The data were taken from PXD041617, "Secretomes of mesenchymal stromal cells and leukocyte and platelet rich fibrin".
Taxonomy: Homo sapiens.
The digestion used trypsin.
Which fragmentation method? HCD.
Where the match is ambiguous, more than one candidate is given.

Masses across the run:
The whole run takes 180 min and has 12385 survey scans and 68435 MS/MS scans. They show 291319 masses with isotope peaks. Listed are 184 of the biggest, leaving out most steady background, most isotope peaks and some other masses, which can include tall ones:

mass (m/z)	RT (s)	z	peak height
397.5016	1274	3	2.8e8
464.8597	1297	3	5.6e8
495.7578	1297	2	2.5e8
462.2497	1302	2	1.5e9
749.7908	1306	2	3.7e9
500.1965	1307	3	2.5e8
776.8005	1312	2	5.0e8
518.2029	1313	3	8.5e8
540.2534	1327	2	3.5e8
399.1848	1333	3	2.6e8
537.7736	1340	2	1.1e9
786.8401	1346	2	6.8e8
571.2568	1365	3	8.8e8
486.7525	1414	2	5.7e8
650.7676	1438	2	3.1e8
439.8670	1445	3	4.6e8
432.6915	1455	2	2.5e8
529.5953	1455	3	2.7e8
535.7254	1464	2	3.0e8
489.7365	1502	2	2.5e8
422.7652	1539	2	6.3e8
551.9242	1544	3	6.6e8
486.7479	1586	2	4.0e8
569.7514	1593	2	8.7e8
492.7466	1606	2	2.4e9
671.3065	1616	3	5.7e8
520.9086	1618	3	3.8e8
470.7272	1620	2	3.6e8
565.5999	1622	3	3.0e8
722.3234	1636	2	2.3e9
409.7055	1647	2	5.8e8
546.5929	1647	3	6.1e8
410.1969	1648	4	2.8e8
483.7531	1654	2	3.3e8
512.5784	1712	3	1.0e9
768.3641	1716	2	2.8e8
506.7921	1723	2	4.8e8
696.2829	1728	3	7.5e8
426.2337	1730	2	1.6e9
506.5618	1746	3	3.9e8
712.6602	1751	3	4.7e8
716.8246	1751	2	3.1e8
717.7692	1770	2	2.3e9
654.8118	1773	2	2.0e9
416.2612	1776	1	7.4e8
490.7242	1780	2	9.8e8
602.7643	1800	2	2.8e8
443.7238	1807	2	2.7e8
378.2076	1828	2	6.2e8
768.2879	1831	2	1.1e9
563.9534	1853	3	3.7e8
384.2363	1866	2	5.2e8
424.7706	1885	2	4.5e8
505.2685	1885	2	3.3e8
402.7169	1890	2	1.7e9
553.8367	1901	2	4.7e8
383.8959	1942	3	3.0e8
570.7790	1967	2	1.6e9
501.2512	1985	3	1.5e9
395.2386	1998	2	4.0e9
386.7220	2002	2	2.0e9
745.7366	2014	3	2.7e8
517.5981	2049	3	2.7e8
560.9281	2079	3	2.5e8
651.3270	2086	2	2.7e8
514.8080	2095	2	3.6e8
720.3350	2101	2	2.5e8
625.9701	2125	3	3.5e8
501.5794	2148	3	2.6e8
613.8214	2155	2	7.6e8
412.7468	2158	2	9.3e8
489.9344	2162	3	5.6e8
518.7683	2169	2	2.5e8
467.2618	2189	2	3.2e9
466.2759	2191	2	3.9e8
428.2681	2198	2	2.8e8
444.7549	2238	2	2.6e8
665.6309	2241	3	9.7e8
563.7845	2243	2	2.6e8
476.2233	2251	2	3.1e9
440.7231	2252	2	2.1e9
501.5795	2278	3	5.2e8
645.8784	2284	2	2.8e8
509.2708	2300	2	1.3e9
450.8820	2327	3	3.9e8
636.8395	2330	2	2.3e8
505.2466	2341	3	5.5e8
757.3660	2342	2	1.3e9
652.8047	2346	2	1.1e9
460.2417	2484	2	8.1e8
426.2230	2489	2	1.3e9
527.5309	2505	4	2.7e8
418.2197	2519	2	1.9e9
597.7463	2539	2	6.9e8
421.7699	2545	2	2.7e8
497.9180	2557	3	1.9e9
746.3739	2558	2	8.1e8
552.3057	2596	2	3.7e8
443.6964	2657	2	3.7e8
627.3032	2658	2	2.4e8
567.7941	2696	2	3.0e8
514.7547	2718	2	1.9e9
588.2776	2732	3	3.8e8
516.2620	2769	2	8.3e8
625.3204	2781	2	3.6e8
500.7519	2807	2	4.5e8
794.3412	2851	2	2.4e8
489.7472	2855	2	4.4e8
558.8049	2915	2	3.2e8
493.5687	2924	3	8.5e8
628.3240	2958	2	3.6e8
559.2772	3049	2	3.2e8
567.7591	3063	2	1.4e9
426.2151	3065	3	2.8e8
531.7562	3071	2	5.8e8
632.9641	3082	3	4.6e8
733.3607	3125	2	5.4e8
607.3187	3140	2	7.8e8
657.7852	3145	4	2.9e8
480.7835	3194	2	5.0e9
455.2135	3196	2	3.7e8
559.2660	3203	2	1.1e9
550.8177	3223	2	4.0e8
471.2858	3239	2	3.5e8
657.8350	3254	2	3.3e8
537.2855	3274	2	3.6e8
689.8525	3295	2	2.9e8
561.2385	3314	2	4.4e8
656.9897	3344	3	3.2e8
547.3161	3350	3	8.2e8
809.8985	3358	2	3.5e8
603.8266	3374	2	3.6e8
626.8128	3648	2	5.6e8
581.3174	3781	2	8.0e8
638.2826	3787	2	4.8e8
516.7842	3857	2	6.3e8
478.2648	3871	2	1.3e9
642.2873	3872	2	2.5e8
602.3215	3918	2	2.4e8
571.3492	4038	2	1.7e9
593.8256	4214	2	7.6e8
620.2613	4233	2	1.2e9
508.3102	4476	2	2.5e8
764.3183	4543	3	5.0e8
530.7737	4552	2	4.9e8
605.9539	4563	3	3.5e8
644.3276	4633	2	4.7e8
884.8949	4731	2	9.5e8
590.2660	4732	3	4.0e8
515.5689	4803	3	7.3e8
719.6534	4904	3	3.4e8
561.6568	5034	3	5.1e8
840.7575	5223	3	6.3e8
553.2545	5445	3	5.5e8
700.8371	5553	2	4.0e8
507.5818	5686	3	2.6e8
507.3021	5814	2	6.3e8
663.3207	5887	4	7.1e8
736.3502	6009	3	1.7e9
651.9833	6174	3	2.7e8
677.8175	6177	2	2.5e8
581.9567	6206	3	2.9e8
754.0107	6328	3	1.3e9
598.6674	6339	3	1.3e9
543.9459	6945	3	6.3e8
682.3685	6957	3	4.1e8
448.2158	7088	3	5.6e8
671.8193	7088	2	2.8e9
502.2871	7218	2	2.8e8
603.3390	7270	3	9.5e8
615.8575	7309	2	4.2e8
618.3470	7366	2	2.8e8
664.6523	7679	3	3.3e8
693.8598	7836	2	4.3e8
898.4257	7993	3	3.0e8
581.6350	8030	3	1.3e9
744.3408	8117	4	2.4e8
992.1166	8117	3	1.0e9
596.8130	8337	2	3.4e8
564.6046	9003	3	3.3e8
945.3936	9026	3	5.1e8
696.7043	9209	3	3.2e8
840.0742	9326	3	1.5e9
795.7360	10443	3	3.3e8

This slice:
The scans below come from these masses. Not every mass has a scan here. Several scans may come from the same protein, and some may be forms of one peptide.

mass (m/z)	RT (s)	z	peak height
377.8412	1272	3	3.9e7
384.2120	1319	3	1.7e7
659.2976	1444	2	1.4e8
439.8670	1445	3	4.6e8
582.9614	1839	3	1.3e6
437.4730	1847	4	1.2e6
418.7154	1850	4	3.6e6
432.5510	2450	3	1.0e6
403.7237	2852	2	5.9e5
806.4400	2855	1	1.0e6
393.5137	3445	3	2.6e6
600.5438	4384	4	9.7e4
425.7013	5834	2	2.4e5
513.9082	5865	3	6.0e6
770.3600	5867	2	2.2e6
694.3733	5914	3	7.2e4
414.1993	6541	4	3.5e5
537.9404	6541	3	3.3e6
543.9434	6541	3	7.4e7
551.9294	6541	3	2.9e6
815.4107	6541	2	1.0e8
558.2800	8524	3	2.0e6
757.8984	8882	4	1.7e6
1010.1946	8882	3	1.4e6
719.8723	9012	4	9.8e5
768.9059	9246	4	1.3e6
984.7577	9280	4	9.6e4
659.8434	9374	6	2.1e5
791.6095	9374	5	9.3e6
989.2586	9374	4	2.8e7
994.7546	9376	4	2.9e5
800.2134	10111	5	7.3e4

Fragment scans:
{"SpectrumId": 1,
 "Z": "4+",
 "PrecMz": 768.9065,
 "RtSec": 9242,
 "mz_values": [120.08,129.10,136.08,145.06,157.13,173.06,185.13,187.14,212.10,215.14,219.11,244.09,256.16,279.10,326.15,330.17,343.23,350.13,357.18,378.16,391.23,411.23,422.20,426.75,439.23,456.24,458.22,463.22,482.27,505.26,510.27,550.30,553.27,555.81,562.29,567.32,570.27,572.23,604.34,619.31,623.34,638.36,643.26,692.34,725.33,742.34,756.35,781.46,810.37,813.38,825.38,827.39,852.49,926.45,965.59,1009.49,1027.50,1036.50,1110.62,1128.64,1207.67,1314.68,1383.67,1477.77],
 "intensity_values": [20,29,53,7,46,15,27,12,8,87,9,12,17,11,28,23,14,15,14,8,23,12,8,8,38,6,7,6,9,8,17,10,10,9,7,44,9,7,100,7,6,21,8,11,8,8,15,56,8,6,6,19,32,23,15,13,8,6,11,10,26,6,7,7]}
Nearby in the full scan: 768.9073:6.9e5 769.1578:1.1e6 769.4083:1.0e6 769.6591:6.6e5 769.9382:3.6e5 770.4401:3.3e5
Best candidate: AIAANEADAVTLDAGLVYDAYLAPNNLKPV (99%)
From: Serotransferrin (TF, P02787)
Labelled peaks: 136.08: imm. Y, 157.13: a2, 185.13: b2, 212.10: internal PN, 215.14: y2, 244.09: internal NE, 256.16: b3, 279.10: internal YD, 326.15: internal PNN, 330.17: internal TLD, 343.23: y3, 350.13: internal YDA, 357.18: internal ADAV, 378.16: internal VYD, 391.23: y7²⁺, 426.75: y8²⁺, 439.23: internal PNNL, 463.22: internal DAYL, 567.32: internal PNNLK, 756.35: b8, 781.46: y7, 810.37: b9-NH3, 827.39: b9, 852.49: y8, 926.45: b10, 1009.49: b11-H2O, 1027.50: b11, 1128.64: y10, 1383.67: b15, 1477.77: y13

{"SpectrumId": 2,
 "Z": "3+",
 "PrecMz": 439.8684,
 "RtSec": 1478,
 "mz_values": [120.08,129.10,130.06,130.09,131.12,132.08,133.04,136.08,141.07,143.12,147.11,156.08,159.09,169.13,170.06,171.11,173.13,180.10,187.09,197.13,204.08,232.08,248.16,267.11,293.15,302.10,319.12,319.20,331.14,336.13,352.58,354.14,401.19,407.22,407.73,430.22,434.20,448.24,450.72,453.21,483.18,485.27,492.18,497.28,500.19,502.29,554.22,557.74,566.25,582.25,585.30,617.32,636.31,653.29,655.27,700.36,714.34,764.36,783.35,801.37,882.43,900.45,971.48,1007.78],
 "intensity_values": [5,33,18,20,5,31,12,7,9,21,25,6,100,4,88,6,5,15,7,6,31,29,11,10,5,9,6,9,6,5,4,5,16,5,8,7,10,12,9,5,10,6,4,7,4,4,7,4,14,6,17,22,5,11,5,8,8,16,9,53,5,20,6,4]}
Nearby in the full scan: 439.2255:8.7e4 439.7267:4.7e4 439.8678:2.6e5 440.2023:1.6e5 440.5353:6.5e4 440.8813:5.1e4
Best candidate: WC(cam)AVSEHEATK (99%)
From: Serotransferrin (TF, P02787)
Labelled peaks: 129.10: y1-H2O, 130.09: y1-NH3, 133.04: imm. C(cam), 143.12: internal AV-CO, 147.11: y1, 159.09: imm. W, 171.11: internal AV, 204.08: internal C(cam)A-CO, 232.08: internal C(cam)A, 248.16: y2, 267.11: internal EH, 293.15: y5²⁺, 319.12: a2, 319.20: y3, 331.14: internal C(cam)AV, 336.13: internal SEH-H2O, 354.14: internal SEH, 401.19: y7²⁺, 430.22: y4-H2O, 434.20: parent-NH3³⁺, 448.24: y4, 450.72: y8²⁺, 453.21: internal VSEH, 483.18: internal SEHE, 500.19: b8²⁺, 557.74: y10-NH3²⁺, 566.25: y10²⁺, 585.30: y5, 714.34: y6, 783.35: y7-H2O, 801.37: y7, 882.43: y8-H2O, 900.45: y8, 971.48: y9

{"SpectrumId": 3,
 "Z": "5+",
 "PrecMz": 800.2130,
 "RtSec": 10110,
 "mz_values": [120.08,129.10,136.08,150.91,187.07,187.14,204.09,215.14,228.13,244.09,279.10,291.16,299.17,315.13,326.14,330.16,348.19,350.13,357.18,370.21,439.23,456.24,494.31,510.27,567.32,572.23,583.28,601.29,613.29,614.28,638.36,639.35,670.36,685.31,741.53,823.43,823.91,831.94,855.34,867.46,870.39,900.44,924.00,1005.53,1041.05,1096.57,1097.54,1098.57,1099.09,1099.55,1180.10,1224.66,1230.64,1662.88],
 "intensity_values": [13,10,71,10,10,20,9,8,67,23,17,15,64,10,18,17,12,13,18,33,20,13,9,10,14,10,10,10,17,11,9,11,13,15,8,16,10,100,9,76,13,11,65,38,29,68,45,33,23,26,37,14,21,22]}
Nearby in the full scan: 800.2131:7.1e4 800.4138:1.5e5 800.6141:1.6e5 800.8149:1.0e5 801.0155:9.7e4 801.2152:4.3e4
Best candidate: (carb)-AIAANEADAVTLDAGLVYDAYLAPNNLKPVVAEFYGSK (40%)
From: Serotransferrin (TF, P02787), if the peptide is right
Labelled peaks: 120.08: imm. F, 129.10: y1-H2O, 136.08: imm. Y, 187.07: internal AD, 187.14: internal TL-CO, 215.14: internal TL, 228.13: b2, 244.09: internal NE, 279.10: internal YD, 291.16: y3, 299.17: b3, 315.13: internal ANE, 330.16: internal TLD, 348.19: internal AYL, 350.13: internal YDA, 357.18: internal ADAV, 370.21: b4, 439.23: internal PNNL, 567.32: internal PNNLK, 583.28: y5-H2O, 601.29: y5, 613.29: b6, 823.43: y15-NH3²⁺, 831.94: y15²⁺, 867.46: y16²⁺, 870.39: b9, 900.44: y8, 924.00: y17²⁺, 1005.53: y18²⁺, 1041.05: y19²⁺, 1096.57: y10, 1098.57: y20²⁺, 1180.10: y21²⁺, 1224.66: y11, 1662.88: y15

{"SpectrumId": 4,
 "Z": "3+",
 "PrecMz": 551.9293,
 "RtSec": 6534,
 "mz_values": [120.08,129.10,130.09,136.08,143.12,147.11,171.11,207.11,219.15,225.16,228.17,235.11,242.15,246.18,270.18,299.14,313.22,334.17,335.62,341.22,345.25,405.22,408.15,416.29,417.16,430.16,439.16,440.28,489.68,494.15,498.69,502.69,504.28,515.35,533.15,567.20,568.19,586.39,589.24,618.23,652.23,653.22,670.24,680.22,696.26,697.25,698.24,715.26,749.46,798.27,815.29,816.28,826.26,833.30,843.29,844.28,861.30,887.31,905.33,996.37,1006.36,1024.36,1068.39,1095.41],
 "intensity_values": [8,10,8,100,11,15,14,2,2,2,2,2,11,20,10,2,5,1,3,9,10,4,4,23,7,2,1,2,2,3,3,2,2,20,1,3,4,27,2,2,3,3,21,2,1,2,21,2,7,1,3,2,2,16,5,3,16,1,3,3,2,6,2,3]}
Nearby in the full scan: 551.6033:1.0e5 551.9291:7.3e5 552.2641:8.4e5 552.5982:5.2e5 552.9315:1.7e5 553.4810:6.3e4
Best candidate: EDPQTFYYAVAVVK with an aluminium ion in place of three protons (+23.958 Da) (unlocalised) (90%)
From: Serotransferrin (TF, P02787)
Labelled peaks: 120.08: imm. F, 129.10: y1-H2O, 130.09: y1-NH3, 136.08: imm. Y, 143.12: internal AV-CO, 147.11: y1, 171.11: internal AV, 207.11: internal YA-CO, 228.17: y2-H2O, 235.11: internal YA, 242.15: internal AVA, 246.18: y2, 270.18: internal VAV, 334.17: internal YAV, 341.22: internal AVAV, 345.25: y3, 416.29: y4, 494.15: b4, 515.35: y5, 586.39: y6, 749.46: y7, 887.31: b7-H2O, 905.33: b7, 1068.39: b8

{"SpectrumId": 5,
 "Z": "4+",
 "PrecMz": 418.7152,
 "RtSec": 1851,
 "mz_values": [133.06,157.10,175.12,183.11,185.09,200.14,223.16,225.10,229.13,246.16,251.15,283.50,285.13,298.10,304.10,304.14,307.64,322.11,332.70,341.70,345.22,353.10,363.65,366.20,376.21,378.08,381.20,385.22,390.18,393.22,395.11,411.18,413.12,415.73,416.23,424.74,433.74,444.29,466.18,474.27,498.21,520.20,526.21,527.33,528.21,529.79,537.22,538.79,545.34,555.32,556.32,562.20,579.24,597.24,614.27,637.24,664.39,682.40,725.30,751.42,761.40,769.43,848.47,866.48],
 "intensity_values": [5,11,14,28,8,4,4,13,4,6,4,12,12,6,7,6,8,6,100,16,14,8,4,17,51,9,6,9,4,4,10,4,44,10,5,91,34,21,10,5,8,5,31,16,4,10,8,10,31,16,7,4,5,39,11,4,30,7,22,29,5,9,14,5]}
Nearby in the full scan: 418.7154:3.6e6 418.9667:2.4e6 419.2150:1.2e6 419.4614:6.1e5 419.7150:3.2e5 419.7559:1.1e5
Best candidate: unknown

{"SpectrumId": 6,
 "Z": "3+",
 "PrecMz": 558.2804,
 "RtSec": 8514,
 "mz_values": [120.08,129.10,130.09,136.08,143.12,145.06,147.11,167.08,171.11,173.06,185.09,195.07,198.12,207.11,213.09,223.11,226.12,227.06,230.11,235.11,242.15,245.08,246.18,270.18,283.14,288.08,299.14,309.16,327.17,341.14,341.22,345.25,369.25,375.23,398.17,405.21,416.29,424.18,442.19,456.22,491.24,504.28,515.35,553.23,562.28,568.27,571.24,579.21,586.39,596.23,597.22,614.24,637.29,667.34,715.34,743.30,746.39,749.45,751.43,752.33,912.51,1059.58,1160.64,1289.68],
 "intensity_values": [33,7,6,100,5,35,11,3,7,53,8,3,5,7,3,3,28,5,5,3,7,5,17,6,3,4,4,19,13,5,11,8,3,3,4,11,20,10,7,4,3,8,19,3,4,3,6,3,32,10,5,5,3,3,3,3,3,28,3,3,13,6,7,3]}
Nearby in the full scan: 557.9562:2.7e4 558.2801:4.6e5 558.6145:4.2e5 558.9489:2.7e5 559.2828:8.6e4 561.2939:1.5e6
Against scan 4, the neutral mass is about 19.05 Da heavier. The peaks in common include scan 4's y1, y2, y3, y4, y5, y6 and y7.
Best candidate: (carb)-EDPQTFYYAVAVVK (75%)
From: Serotransferrin (TF, P02787), if the peptide is right
Labelled peaks: 120.08: imm. F, 129.10: y1-H2O, 130.09: y1-NH3, 136.08: imm. Y, 143.12: internal AV-CO, 145.06: a1, 147.11: y1, 171.11: internal AV, 173.06: b1, 185.09: internal DP-CO, 198.12: internal PQ-CO, 207.11: internal YA-CO, 213.09: internal DP, 226.12: internal PQ, 230.11: internal QT, 235.11: internal YA, 242.15: internal AVA, 246.18: y2, 270.18: internal VAV, 288.08: b2, 309.16: internal PQT-H2O, 327.17: internal PQT, 341.14: internal DPQ, 341.22: internal AVAV, 345.25: y3, 369.25: internal VAVV, 375.23: y7²⁺, 398.17: internal YYA, 405.21: internal YAVA, 416.29: y4, 442.19: internal DPQT, 515.35: y5, 586.39: y6, 596.23: b5-H2O, 614.24: b5, 743.30: b6-H2O, 749.45: y7, 912.51: y8, 1059.58: y9, 1160.64: y10

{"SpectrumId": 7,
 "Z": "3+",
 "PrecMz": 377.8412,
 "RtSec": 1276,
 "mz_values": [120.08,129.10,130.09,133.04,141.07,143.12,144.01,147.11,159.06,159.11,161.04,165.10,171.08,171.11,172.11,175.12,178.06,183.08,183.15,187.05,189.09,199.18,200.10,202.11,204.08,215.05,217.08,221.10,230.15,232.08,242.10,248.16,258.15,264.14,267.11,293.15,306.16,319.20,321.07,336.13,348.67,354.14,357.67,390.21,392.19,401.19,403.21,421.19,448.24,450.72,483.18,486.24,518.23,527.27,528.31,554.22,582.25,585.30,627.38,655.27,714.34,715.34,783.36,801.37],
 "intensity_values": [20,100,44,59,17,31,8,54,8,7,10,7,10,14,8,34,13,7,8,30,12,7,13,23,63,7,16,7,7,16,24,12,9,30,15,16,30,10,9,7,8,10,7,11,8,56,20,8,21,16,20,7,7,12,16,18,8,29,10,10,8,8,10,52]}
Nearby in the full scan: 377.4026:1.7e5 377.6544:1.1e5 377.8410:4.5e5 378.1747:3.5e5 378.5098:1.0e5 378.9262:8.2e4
Relative to scan 2, the neutral mass is about 186.08 Da lighter. Recurring here: that scan's y3, y4, y5, y5²⁺, y6, y7, y7²⁺ and y8²⁺.
Best candidate: C(cam)AVSEHEATK (99%)
From: Serotransferrin (TF, P02787)
Labelled peaks: 129.10: y1-H2O, 130.09: y1-NH3, 133.04: a1, 143.12: internal AV-CO, 147.11: y1, 171.11: internal AV, 189.09: internal SE-CO, 204.08: a2, 217.08: internal SE, 230.15: y2-H2O, 232.08: b2, 248.16: y2, 258.15: internal AVS, 267.11: internal EH, 293.15: y5²⁺, 319.20: y3, 336.13: internal SEH-H2O, 348.67: y6-H2O²⁺, 354.14: internal SEH, 357.67: y6²⁺, 392.19: y7-H2O²⁺, 401.19: y7²⁺, 448.24: y4, 450.72: y8²⁺, 483.18: internal SEHE, 486.24: y9²⁺, 585.30: y5, 714.34: y6, 783.36: y7-H2O, 801.37: y7

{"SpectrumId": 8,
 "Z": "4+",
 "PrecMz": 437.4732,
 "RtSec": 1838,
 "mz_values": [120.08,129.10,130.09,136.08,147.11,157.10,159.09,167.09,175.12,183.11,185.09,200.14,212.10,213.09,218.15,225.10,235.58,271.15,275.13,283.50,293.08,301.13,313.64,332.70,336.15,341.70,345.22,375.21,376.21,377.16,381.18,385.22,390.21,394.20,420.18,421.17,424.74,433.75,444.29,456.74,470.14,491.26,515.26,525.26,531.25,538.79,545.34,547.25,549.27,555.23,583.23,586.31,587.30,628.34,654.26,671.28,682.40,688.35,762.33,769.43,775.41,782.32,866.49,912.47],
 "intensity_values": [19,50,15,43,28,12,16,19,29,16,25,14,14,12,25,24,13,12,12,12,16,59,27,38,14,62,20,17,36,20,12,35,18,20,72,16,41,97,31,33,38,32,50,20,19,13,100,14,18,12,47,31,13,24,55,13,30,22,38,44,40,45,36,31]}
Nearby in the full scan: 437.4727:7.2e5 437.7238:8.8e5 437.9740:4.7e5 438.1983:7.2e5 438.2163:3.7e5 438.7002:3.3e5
Best candidate: DC(cam)H(cam)LAQVPSHTVVAR (45%); or (cam)-DC(cam)HLAQVPSHTVVAR (25%)
The fragments leave the site open.
From: Serotransferrin (TF, P02787), if the peptide is right
Labelled peaks (best match): 157.10: internal PS-CO, 175.12: y1, 185.09: internal PS, 225.10: internal SH, 235.58: b3²⁺, 332.70: y6-H2O²⁺, 341.70: y6²⁺, 345.22: y3, 376.21: y7-H2O²⁺, 385.22: y7²⁺, 424.74: y8-H2O²⁺, 433.75: y8²⁺, 444.29: y4, 470.14: b3, 538.79: y10-NH3²⁺, 545.34: y5, 555.23: a4, 583.23: b4, 654.26: b5, 682.40: y6, 769.43: y7, 782.32: b6, 866.49: y8

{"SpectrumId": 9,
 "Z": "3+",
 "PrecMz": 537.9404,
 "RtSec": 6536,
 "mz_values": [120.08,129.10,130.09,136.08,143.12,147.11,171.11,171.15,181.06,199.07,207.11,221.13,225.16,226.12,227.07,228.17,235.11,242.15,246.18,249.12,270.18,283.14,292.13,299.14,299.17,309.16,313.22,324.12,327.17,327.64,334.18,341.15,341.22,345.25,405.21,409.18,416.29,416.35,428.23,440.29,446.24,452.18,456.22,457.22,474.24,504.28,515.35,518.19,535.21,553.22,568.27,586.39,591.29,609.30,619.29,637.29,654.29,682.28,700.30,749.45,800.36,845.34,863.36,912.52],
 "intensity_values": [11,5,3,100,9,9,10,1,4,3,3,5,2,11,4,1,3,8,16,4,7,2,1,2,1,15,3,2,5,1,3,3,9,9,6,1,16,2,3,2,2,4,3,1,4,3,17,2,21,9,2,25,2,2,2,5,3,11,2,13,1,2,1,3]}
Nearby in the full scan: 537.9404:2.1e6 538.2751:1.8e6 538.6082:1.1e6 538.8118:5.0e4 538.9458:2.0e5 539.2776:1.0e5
Compared with scan 4, this peptide measures about 41.97 Da lighter. The peaks in common include scan 4's y1, y2, y3, y4, y5, y6 and y7. Moved by the same mass: that scan's b4 to 452.18, b7 to 863.36.
Best candidate: (pyro)-EDPQTFYYAVAVVK (70%)
From: Serotransferrin (TF, P02787), if the peptide is right
Labelled peaks: 120.08: imm. F, 129.10: y1-H2O, 130.09: y1-NH3, 136.08: imm. Y, 143.12: internal AV-CO, 147.11: y1, 171.11: internal AV, 199.07: a2, 207.11: internal YA-CO, 221.13: internal TF-CO, 226.12: internal PQ, 227.07: b2, 228.17: y2-H2O, 235.11: internal YA, 242.15: internal AVA, 246.18: y2, 249.12: internal TF, 270.18: internal VAV, 309.16: internal PQT-H2O, 324.12: b3, 327.17: internal PQT, 334.18: internal YAV, 341.15: internal DPQ, 341.22: internal AVAV, 345.25: y3, 405.21: internal YAVA, 416.29: y4, 452.18: b4, 474.24: internal PQTF, 515.35: y5, 535.21: b5-H2O, 553.22: b5, 586.39: y6, 637.29: internal PQTFY, 682.28: b6-H2O, 700.30: b6, 749.45: y7, 800.36: internal PQTFYY, 845.34: b7-H2O, 863.36: b7, 912.52: y8

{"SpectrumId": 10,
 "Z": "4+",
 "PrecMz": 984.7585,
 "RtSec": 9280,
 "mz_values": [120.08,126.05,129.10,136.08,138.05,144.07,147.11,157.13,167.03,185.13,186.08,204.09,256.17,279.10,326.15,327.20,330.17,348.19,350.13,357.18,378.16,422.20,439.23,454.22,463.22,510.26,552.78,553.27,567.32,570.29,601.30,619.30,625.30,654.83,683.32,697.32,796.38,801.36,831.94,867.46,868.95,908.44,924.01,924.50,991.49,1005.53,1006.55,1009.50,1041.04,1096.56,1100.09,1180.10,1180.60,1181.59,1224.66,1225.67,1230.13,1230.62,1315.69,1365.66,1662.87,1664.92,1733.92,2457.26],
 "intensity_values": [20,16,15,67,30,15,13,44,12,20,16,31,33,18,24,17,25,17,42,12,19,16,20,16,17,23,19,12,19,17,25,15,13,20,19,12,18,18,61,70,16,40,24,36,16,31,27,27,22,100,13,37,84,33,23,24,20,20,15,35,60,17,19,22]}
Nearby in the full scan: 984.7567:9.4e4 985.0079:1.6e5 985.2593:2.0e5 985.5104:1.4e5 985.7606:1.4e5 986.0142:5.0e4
Best candidate: AIAANEAD(-h2o)AVTLDAGLVYDAYLAPNNLKPVVAEFYGSK (30%); or AIAANEADAVT(-h2o)LDAGLVYDAYLAPNNLKPVVAEFYGSK (5%)
The fragments leave the site open.
From: Serotransferrin (TF, P02787), if the peptide is right
Labelled peaks (best match): 120.08: imm. F, 129.10: y1-H2O, 136.08: imm. Y, 147.11: y1, 157.13: a2, 185.13: b2, 256.17: b3, 279.10: internal YD, 326.15: internal PNN, 327.20: b4, 330.17: internal TLD, 348.19: internal AYL, 350.13: internal YDA, 357.18: internal LDAG, 378.16: internal VYD, 439.23: internal PNNL, 454.22: y4, 463.22: internal DAYL, 553.27: b6-NH3, 567.32: internal PNNLK, 570.29: b6, 601.30: y5, 831.94: y15²⁺, 867.46: y16²⁺, 908.44: b10, 924.01: y17²⁺, 924.50: y17²⁺+i, 991.49: b11-H2O, 1005.53: y18²⁺, 1009.50: b11, 1041.04: y19²⁺, 1096.56: y10, 1180.10: y21²⁺, 1180.60: y21²⁺+i, 1224.66: y11, 1225.67: y11+i, 1365.66: b15, 1662.87: y15, 1733.92: y16

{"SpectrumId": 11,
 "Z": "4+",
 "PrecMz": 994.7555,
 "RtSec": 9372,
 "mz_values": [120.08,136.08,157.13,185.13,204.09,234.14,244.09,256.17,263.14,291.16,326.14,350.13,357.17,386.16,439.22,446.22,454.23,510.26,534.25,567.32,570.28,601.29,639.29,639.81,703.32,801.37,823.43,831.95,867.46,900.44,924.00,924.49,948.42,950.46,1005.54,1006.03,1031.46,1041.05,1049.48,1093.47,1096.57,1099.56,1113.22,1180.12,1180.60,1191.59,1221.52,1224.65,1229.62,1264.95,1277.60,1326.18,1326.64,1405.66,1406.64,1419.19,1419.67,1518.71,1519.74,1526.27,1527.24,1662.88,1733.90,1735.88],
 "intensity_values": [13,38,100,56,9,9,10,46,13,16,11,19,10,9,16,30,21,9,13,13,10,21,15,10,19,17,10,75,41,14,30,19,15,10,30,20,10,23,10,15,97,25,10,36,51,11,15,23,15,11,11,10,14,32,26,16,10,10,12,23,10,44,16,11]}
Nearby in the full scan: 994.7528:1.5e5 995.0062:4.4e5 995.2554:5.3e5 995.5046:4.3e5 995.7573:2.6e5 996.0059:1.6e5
Best candidate: AIAANEADAVTLDAGLVYDAYLAPNNLKPVVAEFYGSK plus a sodium ion in place of a proton (+21.982 Da), site not determined (90%)
From: Serotransferrin (TF, P02787)
Labelled peaks: 120.08: imm. F, 136.08: imm. Y, 157.13: a2, 185.13: b2, 234.14: y2, 244.09: internal NE, 256.17: b3, 263.14: internal VY, 291.16: y3, 326.14: internal PNN, 350.13: internal YDA, 357.17: internal ADAV, 386.16: internal AANE, 439.22: internal PNNL, 454.23: y4, 567.32: internal PNNLK, 570.28: b6, 601.29: y5, 801.37: y7, 823.43: y15-NH3²⁺, 831.95: y15²⁺, 867.46: y16²⁺, 900.44: y8, 924.00: y17²⁺, 1005.54: y18²⁺, 1041.05: y19²⁺, 1096.57: y10, 1180.12: y21²⁺, 1224.65: y11, 1229.62: y22²⁺, 1277.60: b13, 1405.66: b15, 1518.71: b16, 1662.88: y15, 1733.90: y16

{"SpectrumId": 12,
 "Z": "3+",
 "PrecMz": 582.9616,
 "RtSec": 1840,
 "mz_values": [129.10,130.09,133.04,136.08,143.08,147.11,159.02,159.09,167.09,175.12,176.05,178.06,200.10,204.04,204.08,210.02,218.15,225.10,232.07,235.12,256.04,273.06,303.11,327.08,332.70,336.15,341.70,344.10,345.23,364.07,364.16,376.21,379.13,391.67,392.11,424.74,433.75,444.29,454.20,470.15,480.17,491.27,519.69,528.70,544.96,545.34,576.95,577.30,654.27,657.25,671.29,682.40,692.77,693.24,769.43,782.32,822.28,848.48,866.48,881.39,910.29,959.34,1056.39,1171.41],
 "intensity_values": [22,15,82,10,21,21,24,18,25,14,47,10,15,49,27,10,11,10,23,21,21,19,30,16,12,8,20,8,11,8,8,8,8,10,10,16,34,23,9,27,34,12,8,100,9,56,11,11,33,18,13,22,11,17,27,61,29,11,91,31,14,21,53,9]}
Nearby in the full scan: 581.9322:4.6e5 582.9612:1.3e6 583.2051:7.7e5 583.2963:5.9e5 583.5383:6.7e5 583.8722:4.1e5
Best candidate: DC(cam)H(cam)LAQVPSHTVVAR (55%); or (cam)-DC(cam)HLAQVPSHTVVAR (15%)
The fragments leave the site open.
From: Serotransferrin (TF, P02787), if the peptide is right
Labelled peaks (best match): 133.04: imm. C(cam), 175.12: y1, 332.70: y6-H2O²⁺, 341.70: y6²⁺, 345.23: y3, 376.21: y7-H2O²⁺, 391.67: b6²⁺, 424.74: y8-H2O²⁺, 433.75: y8²⁺, 444.29: y4, 470.15: b3, 491.27: y13³⁺, 545.34: y5, 654.27: b5, 682.40: y6, 769.43: y7, 782.32: b6, 848.48: y8-H2O, 866.48: y8, 881.39: b7

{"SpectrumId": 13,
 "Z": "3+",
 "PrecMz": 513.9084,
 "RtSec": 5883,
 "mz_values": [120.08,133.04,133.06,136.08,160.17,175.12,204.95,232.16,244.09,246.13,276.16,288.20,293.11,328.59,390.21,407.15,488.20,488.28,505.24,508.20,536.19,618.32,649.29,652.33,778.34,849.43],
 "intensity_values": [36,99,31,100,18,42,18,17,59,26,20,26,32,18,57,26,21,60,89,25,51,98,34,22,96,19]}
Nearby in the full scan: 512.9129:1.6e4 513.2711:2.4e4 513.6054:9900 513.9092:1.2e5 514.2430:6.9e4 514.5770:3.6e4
Best candidate: DQYELLC(cam)LDNTR (99%)
From: Serotransferrin (TF, P02787)
Labelled peaks: 133.04: imm. C(cam), 136.08: imm. Y, 175.12: y1, 244.09: b2, 276.16: y2, 293.11: internal YE, 390.21: y3, 407.15: b3, 488.20: y4-NH3, 505.24: y4, 536.19: b4, 618.32: y5, 649.29: b5, 778.34: y6

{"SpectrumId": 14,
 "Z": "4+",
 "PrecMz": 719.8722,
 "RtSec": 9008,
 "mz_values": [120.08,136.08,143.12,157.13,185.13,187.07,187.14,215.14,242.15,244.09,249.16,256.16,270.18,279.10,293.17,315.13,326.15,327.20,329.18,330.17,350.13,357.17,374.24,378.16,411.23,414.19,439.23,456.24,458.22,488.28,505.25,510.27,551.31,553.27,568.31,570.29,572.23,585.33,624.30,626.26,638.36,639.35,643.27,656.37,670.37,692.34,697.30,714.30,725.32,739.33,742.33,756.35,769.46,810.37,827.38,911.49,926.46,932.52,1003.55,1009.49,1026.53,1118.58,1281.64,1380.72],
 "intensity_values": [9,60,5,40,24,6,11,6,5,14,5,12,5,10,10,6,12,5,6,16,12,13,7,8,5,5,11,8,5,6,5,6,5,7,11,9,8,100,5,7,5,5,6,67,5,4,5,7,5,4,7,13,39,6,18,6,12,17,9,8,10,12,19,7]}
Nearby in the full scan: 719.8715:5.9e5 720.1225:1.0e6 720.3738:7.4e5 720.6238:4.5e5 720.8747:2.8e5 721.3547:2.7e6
Relative to scan 1, this peptide measures about 196.14 Da lighter. Shared peaks include scan 1's b2, b3, b8, b9 and b10. Moved by the same mass, divided by the ion's charge: that scan's y7²⁺ to 293.17 (y5²⁺ here), y8 to 656.37 (y6 here), y10 to 932.52 (y8 here), y13 to 1281.64 (y11 here).
Best candidate: AIAANEADAVTLDAGLVYDAYLAPNNLK (99%)
From: Serotransferrin (TF, P02787)
Labelled peaks: 136.08: imm. Y, 157.13: a2, 185.13: b2, 187.07: internal AD, 187.14: internal TL-CO, 215.14: internal TL, 242.15: internal AGL, 244.09: internal NE, 256.16: b3, 270.18: internal GLV, 279.10: internal YD, 293.17: y5²⁺, 315.13: internal ANE, 326.15: internal PNN, 327.20: b4, 330.17: internal TLD, 350.13: internal YDA, 357.17: internal ADAV, 374.24: y3, 378.16: internal VYD, 439.23: internal PNNL, 488.28: y4, 553.27: b6-NH3, 568.31: y5-NH3, 570.29: b6, 585.33: y5, 624.30: b7-NH3, 639.35: y6-NH3, 656.37: y6, 739.33: b8-NH3, 756.35: b8, 769.46: y7, 810.37: b9-NH3, 827.38: b9, 926.46: b10, 932.52: y8, 1003.55: y9, 1009.49: b11-H2O, 1118.58: y10, 1281.64: y11, 1380.72: y12

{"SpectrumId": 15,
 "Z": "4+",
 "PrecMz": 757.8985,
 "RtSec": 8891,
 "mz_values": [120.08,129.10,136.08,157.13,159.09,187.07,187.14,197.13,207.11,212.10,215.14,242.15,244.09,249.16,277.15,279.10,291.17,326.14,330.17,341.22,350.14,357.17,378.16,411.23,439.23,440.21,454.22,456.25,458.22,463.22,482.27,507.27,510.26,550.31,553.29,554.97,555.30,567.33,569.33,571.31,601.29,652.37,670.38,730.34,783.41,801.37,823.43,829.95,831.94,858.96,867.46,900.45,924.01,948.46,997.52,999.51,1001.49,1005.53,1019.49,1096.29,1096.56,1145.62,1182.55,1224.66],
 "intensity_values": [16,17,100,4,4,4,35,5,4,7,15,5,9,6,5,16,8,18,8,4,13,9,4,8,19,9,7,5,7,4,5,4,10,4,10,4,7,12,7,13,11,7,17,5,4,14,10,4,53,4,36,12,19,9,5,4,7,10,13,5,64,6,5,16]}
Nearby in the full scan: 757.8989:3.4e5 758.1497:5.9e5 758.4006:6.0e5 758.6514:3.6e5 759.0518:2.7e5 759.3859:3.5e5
Compared with scan 11, this peptide measures about 947.43 Da lighter. Shared peaks include that scan's y7, y8, y10, y11, y15²⁺, y16²⁺, y17²⁺ and y18²⁺. Shifted by that mass: that scan's b13 to 330.17 (b3 here), b15 to 458.22 (b5 here).
Best candidate: TLDAGLVYDAYLAPNNLKPVVAEFYGSK (99%)
From: Serotransferrin (TF, P02787)
Labelled peaks: 120.08: imm. F, 129.10: y1-H2O, 136.08: imm. Y, 187.07: internal DA, 187.14: a2, 197.13: b2-H2O, 212.10: internal PN, 215.14: b2, 242.15: internal AGL, 244.09: internal DAG, 249.16: internal YL-CO, 277.15: internal YL, 279.10: internal YD, 291.17: y3, 326.14: internal PNN, 330.17: b3, 341.22: internal AGLV, 350.14: internal YDA, 357.17: internal LDAG, 378.16: internal VYD, 439.23: internal PNNL, 440.21: b5-H2O, 454.22: y4, 458.22: b5, 463.22: internal DAYL, 553.29: b6-H2O, 554.97: y15³⁺, 555.30: y15³⁺+i, 571.31: b6, 601.29: y5, 652.37: b7-H2O, 670.38: b7, 730.34: y6, 783.41: y14²⁺, 801.37: y7, 823.43: y15-NH3²⁺, 831.94: y15²⁺, 858.96: y16-NH3²⁺, 867.46: y16²⁺, 900.45: y8, 924.01: y17²⁺, 948.46: b9, 999.51: y9, 1001.49: b10-H2O, 1005.53: y18²⁺, 1019.49: b10, 1096.56: y10, 1182.55: b11, 1224.66: y11

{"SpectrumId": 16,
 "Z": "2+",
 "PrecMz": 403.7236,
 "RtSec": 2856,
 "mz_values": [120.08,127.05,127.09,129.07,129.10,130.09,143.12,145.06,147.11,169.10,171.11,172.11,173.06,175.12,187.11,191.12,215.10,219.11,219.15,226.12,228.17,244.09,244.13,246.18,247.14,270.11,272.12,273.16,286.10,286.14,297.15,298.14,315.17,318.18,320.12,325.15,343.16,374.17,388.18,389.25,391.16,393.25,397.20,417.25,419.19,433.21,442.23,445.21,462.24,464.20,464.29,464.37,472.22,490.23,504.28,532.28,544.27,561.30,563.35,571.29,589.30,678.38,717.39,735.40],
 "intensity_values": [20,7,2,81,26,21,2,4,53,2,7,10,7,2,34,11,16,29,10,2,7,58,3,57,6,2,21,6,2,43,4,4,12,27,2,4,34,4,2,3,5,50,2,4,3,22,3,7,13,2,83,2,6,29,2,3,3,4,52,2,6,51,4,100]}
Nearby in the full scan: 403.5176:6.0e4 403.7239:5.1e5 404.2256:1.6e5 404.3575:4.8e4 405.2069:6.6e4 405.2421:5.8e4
Best candidate: AGDVAFVK (99%)
From: Serotransferrin (TF, P02787) (or a close relative)
Labelled peaks: 120.08: imm. F, 129.07: b2, 129.10: y1-H2O, 130.09: y1-NH3, 143.12: internal VA-CO, 145.06: internal GD-CO, 147.11: y1, 171.11: internal VA, 173.06: internal GD, 187.11: internal DV-CO, 191.12: internal AF-CO, 215.10: internal DV, 219.11: internal AF, 219.15: internal FV-CO, 228.17: y2-H2O, 244.09: b3, 246.18: y2, 247.14: internal FV, 272.12: internal GDV, 286.14: internal DVA, 315.17: a4, 318.18: internal VAF, 325.15: b4-H2O, 343.16: b4, 393.25: y3, 417.25: internal VAFV, 433.21: internal DVAF, 464.29: y4, 563.35: y5, 678.38: y6, 717.39: y7-H2O, 735.40: y7

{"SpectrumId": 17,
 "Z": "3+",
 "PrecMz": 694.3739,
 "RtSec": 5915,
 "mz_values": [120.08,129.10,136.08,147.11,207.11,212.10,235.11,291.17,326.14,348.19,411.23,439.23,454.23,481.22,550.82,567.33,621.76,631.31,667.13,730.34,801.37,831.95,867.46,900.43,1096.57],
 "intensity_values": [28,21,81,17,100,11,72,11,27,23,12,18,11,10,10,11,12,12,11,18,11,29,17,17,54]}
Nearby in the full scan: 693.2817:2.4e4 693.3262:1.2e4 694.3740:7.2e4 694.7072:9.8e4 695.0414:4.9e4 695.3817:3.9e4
Against scan 15, the neutral mass is about 947.47 Da lighter. Shared peaks include scan 15's y3, y4, y6, y7, y10, y15²⁺ and y16²⁺.
Best candidate: AYLAPNNLKPVVAEFYGSK (99%)
From: Serotransferrin (TF, P02787)
Labelled peaks: 120.08: imm. F, 129.10: y1-H2O, 136.08: imm. Y, 147.11: y1, 207.11: a2, 212.10: internal PN, 235.11: b2, 291.17: y3, 326.14: internal PNN, 348.19: b3, 439.23: internal PNNL, 454.23: y4, 730.34: y6, 801.37: y7, 831.95: y15²⁺, 867.46: y16²⁺, 1096.57: y10

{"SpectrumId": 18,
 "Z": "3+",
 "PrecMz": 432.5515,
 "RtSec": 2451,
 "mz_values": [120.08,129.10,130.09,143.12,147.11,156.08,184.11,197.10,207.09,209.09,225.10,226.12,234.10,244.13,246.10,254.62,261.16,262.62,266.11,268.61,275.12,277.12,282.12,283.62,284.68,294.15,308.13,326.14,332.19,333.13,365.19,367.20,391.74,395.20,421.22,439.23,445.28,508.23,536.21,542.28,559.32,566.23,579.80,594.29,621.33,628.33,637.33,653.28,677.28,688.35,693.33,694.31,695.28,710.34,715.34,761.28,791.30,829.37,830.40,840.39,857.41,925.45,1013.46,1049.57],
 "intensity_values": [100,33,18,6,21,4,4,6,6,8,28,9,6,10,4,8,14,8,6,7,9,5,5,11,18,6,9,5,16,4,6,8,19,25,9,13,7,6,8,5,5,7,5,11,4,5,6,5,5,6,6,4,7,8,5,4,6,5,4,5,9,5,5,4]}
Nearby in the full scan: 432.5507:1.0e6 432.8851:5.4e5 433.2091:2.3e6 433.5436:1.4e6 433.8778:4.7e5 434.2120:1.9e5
Best candidate: HSTIFENLANK and a sodium ion in place of a proton (+21.982 Da), position not fixed by the fragments (90%)
From: Serotransferrin (TF, P02787)
Labelled peaks: 120.08: imm. F, 129.10: y1-H2O, 130.09: y1-NH3, 147.11: y1, 197.10: a2, 207.09: b2-H2O, 225.10: b2, 244.13: y2-NH3, 261.16: y2, 308.13: b3-H2O, 326.14: b3, 332.19: y3, 421.22: b4-H2O, 439.23: b4, 445.28: y4, 542.28: y5-NH3, 559.32: y5, 579.80: y10²⁺, 693.33: y6-NH3, 710.34: y6, 840.39: y7-NH3, 857.41: y7

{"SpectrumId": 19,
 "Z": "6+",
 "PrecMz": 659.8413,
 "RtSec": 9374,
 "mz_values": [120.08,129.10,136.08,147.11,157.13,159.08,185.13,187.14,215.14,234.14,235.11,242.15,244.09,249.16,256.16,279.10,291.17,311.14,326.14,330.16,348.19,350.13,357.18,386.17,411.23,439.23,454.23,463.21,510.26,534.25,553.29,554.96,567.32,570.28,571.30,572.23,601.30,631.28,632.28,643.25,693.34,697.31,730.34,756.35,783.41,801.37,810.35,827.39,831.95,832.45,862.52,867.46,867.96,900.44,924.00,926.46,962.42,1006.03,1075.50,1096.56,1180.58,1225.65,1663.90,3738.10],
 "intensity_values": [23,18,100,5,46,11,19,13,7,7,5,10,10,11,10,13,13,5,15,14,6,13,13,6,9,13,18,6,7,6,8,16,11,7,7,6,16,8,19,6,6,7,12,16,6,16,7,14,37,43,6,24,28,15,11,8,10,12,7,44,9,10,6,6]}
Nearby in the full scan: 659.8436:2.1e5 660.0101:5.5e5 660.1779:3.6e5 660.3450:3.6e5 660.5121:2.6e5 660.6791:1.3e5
Compared with scan 11, the neutral mass is about 21.99 Da lighter. Shared peaks include that scan's y4, y5, y7, y8, y10, y15²⁺, y16²⁺ and y17²⁺.
Best candidate: AIAANEADAVTLDAGLVYDAYLAPNNLKPVVAEFYGSK (99%)
From: Serotransferrin (TF, P02787)
Labelled peaks: 120.08: imm. F, 129.10: y1-H2O, 136.08: imm. Y, 147.11: y1, 157.13: a2, 185.13: b2, 187.14: internal TL-CO, 215.14: internal TL, 234.14: y2, 235.11: internal AY, 242.15: internal AGL, 244.09: internal NE, 256.16: b3, 279.10: internal YD, 291.17: y3, 311.14: internal FY, 326.14: internal PNN, 330.16: internal TLD, 348.19: internal AYL, 350.13: internal YDA, 357.18: internal ADAV, 386.17: internal AANE, 439.23: internal PNNL, 454.23: y4, 463.21: internal DAYL, 554.96: y15³⁺, 567.32: internal PNNLK, 570.28: b6, 601.30: y5, 730.34: y6, 756.35: b8, 783.41: y14²⁺, 801.37: y7, 810.35: b9-NH3, 827.39: b9, 831.95: y15²⁺, 832.45: y15²⁺+i, 867.46: y16²⁺, 867.96: y16²⁺+i, 900.44: y8, 924.00: y17²⁺, 926.46: b10, 1096.56: y10

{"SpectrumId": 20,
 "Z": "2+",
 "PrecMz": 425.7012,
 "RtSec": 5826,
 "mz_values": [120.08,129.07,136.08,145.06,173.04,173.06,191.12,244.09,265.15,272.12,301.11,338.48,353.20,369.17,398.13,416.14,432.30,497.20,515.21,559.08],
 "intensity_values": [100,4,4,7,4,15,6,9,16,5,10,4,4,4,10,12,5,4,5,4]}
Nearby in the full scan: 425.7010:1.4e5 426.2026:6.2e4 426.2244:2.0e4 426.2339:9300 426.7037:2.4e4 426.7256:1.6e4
Best candidate: DGAGDVAFV (99%)
From: Serotransferrin (TF, P02787)
Labelled peaks: 120.08: imm. F, 129.07: internal GA, 145.06: a2, 173.06: b2, 244.09: b3, 265.15: y2, 272.12: internal GDV, 301.11: b4, 398.13: b5-H2O, 416.14: b5, 497.20: b6-H2O, 515.21: b6

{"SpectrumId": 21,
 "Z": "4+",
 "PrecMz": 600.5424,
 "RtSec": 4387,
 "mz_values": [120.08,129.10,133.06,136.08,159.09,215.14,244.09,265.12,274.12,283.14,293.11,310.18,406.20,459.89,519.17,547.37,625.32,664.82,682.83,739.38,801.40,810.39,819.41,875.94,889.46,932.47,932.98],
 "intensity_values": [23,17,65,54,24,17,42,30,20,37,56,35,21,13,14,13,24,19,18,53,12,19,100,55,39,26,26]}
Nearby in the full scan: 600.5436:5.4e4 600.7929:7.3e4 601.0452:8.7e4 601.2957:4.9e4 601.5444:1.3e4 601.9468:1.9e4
Best candidate: DQYELLC(cam)LDNTRKPVDEYK (90%)
From: Serotransferrin (TF, P02787)
Labelled peaks: 129.10: y1-H2O, 136.08: imm. Y, 244.09: b2, 265.12: internal YE-CO, 274.12: internal LC(cam), 293.11: internal YE, 310.18: y2, 406.20: internal YEL, 519.17: b4-NH3, 625.32: y10²⁺, 682.83: y11²⁺, 739.38: y12²⁺, 810.39: y13-H2O²⁺, 819.41: y13²⁺, 875.94: y14²⁺, 932.47: y15²⁺

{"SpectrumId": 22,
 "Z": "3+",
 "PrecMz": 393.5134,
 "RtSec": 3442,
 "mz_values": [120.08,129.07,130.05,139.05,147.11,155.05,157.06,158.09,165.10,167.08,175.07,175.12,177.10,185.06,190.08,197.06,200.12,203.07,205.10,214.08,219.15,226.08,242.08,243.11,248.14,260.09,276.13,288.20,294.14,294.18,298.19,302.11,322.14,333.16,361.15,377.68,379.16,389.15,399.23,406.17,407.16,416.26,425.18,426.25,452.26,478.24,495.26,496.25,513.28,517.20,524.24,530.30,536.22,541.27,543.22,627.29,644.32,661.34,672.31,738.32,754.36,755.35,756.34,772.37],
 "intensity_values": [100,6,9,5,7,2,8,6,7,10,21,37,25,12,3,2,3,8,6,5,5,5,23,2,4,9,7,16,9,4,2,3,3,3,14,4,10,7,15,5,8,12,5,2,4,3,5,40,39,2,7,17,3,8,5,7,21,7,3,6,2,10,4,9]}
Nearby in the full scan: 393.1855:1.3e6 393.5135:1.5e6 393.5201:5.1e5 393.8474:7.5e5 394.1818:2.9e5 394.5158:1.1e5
Best candidate: none found

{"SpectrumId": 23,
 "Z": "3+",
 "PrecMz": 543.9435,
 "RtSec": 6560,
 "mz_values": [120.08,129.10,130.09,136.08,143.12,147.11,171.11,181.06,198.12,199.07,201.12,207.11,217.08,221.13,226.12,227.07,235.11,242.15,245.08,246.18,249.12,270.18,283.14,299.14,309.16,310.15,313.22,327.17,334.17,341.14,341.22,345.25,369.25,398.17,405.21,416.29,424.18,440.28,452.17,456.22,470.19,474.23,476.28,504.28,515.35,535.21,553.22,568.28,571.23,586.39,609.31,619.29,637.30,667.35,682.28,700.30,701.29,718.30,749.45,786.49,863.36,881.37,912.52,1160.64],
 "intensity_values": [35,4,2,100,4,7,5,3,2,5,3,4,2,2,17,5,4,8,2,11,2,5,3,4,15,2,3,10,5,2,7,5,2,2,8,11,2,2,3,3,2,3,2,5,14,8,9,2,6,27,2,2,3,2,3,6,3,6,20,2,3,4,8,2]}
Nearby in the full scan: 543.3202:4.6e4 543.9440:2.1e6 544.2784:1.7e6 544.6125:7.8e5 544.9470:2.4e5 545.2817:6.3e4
Compared with scan 4, this peptide measures about 23.96 Da lighter. Shared peaks include scan 4's y1, y2, y3, y4, y5, y6 and y7. Moved by the same mass: that scan's b4 to 470.19, b7 to 881.37.
Best candidate: EDPQTFYYAVAVVK (99%)
From: Serotransferrin (TF, P02787)
Labelled peaks: 120.08: imm. F, 129.10: y1-H2O, 130.09: y1-NH3, 136.08: imm. Y, 143.12: internal AV-CO, 147.11: y1, 171.11: internal AV, 198.12: internal PQ-CO, 207.11: internal YA-CO, 217.08: a2, 221.13: internal TF-CO, 226.12: internal PQ, 227.07: b2-H2O, 235.11: internal YA, 242.15: internal AVA, 245.08: b2, 246.18: y2, 249.12: internal TF, 270.18: internal VAV, 309.16: internal PQT-H2O, 327.17: internal PQT, 334.17: internal YAV, 341.14: internal DPQ, 341.22: internal AVAV, 345.25: y3, 369.25: internal VAVV, 398.17: internal YYA, 405.21: internal YAVA, 416.29: y4, 452.17: b4-H2O, 470.19: b4, 474.23: internal PQTF, 515.35: y5, 553.22: b5-H2O, 571.23: b5, 586.39: y6, 637.30: internal PQTFY, 700.30: b6-H2O, 718.30: b6, 749.45: y7, 863.36: b7-H2O, 881.37: b7, 912.52: y8, 1160.64: y10

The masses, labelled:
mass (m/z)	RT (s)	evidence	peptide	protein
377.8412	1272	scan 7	C(cam)AVSEHEATK	TF
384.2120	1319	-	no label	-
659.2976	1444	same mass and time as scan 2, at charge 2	WC(cam)AVSEHEATK	TF
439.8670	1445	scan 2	WC(cam)AVSEHEATK	TF
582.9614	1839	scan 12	DC(cam)H(cam)LAQVPSHTVVAR (uncertain)	TF, if the peptide is right
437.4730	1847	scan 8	DC(cam)H(cam)LAQVPSHTVVAR (only a guess)	TF, if the peptide is right
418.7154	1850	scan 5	no label	-
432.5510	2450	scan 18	HSTIFENLANK + a sodium ion in place of a proton (+21.982 Da) (site open)	TF
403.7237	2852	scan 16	AGDVAFVK	TF (or a close relative)
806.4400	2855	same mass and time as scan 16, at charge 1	AGDVAFVK	TF (or a close relative)
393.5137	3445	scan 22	no label	-
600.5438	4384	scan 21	DQYELLC(cam)LDNTRKPVDEYK	TF
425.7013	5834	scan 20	DGAGDVAFV	TF
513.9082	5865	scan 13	DQYELLC(cam)LDNTR	TF
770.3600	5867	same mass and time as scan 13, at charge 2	DQYELLC(cam)LDNTR	TF
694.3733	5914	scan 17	AYLAPNNLKPVVAEFYGSK	TF
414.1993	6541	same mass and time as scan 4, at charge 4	EDPQTFYYAVAVVK with an aluminium ion in place of three protons (+23.958 Da) (unlocalised)	TF
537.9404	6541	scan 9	(pyro)-EDPQTFYYAVAVVK (uncertain)	TF, if the peptide is right
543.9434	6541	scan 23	EDPQTFYYAVAVVK	TF
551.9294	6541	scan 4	EDPQTFYYAVAVVK with an aluminium ion in place of three protons (+23.958 Da) (unlocalised)	TF
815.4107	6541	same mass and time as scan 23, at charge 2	EDPQTFYYAVAVVK	TF
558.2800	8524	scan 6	(carb)-EDPQTFYYAVAVVK (uncertain)	TF, if the peptide is right
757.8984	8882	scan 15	TLDAGLVYDAYLAPNNLKPVVAEFYGSK	TF
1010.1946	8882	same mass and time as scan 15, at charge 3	TLDAGLVYDAYLAPNNLKPVVAEFYGSK	TF
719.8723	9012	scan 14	AIAANEADAVTLDAGLVYDAYLAPNNLK	TF
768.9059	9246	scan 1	AIAANEADAVTLDAGLVYDAYLAPNNLKPV	TF
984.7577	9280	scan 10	AIAANEAD(-h2o)AVTLDAGLVYDAYLAPNNLKPVVAEFYGSK (only a guess)	TF, if the peptide is right
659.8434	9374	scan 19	AIAANEADAVTLDAGLVYDAYLAPNNLKPVVAEFYGSK	TF
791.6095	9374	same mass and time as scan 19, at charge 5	AIAANEADAVTLDAGLVYDAYLAPNNLKPVVAEFYGSK	TF
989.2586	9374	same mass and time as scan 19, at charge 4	AIAANEADAVTLDAGLVYDAYLAPNNLKPVVAEFYGSK	TF
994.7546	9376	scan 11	AIAANEADAVTLDAGLVYDAYLAPNNLKPVVAEFYGSK + a sodium ion in place of a proton (+21.982 Da) (site open)	TF
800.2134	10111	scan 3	(carb)-AIAANEADAVTLDAGLVYDAYLAPNNLKPVVAEFYGSK (only a guess)	TF, if the peptide is right

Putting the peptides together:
- Scans 1, 2, 4, 7, 11, 13, 14, 15, 16, 17, 18, 19, 20, 21 and 23: 13 peptides of Serotransferrin (TF, P02787). These scans cover residues 27-37, 70-121, 216-236 and 240-258 of its 698 residues. 1 of the peptides could also come from a close relative. Scans 3, 6, 8, 9, 10 and 12 may belong here too.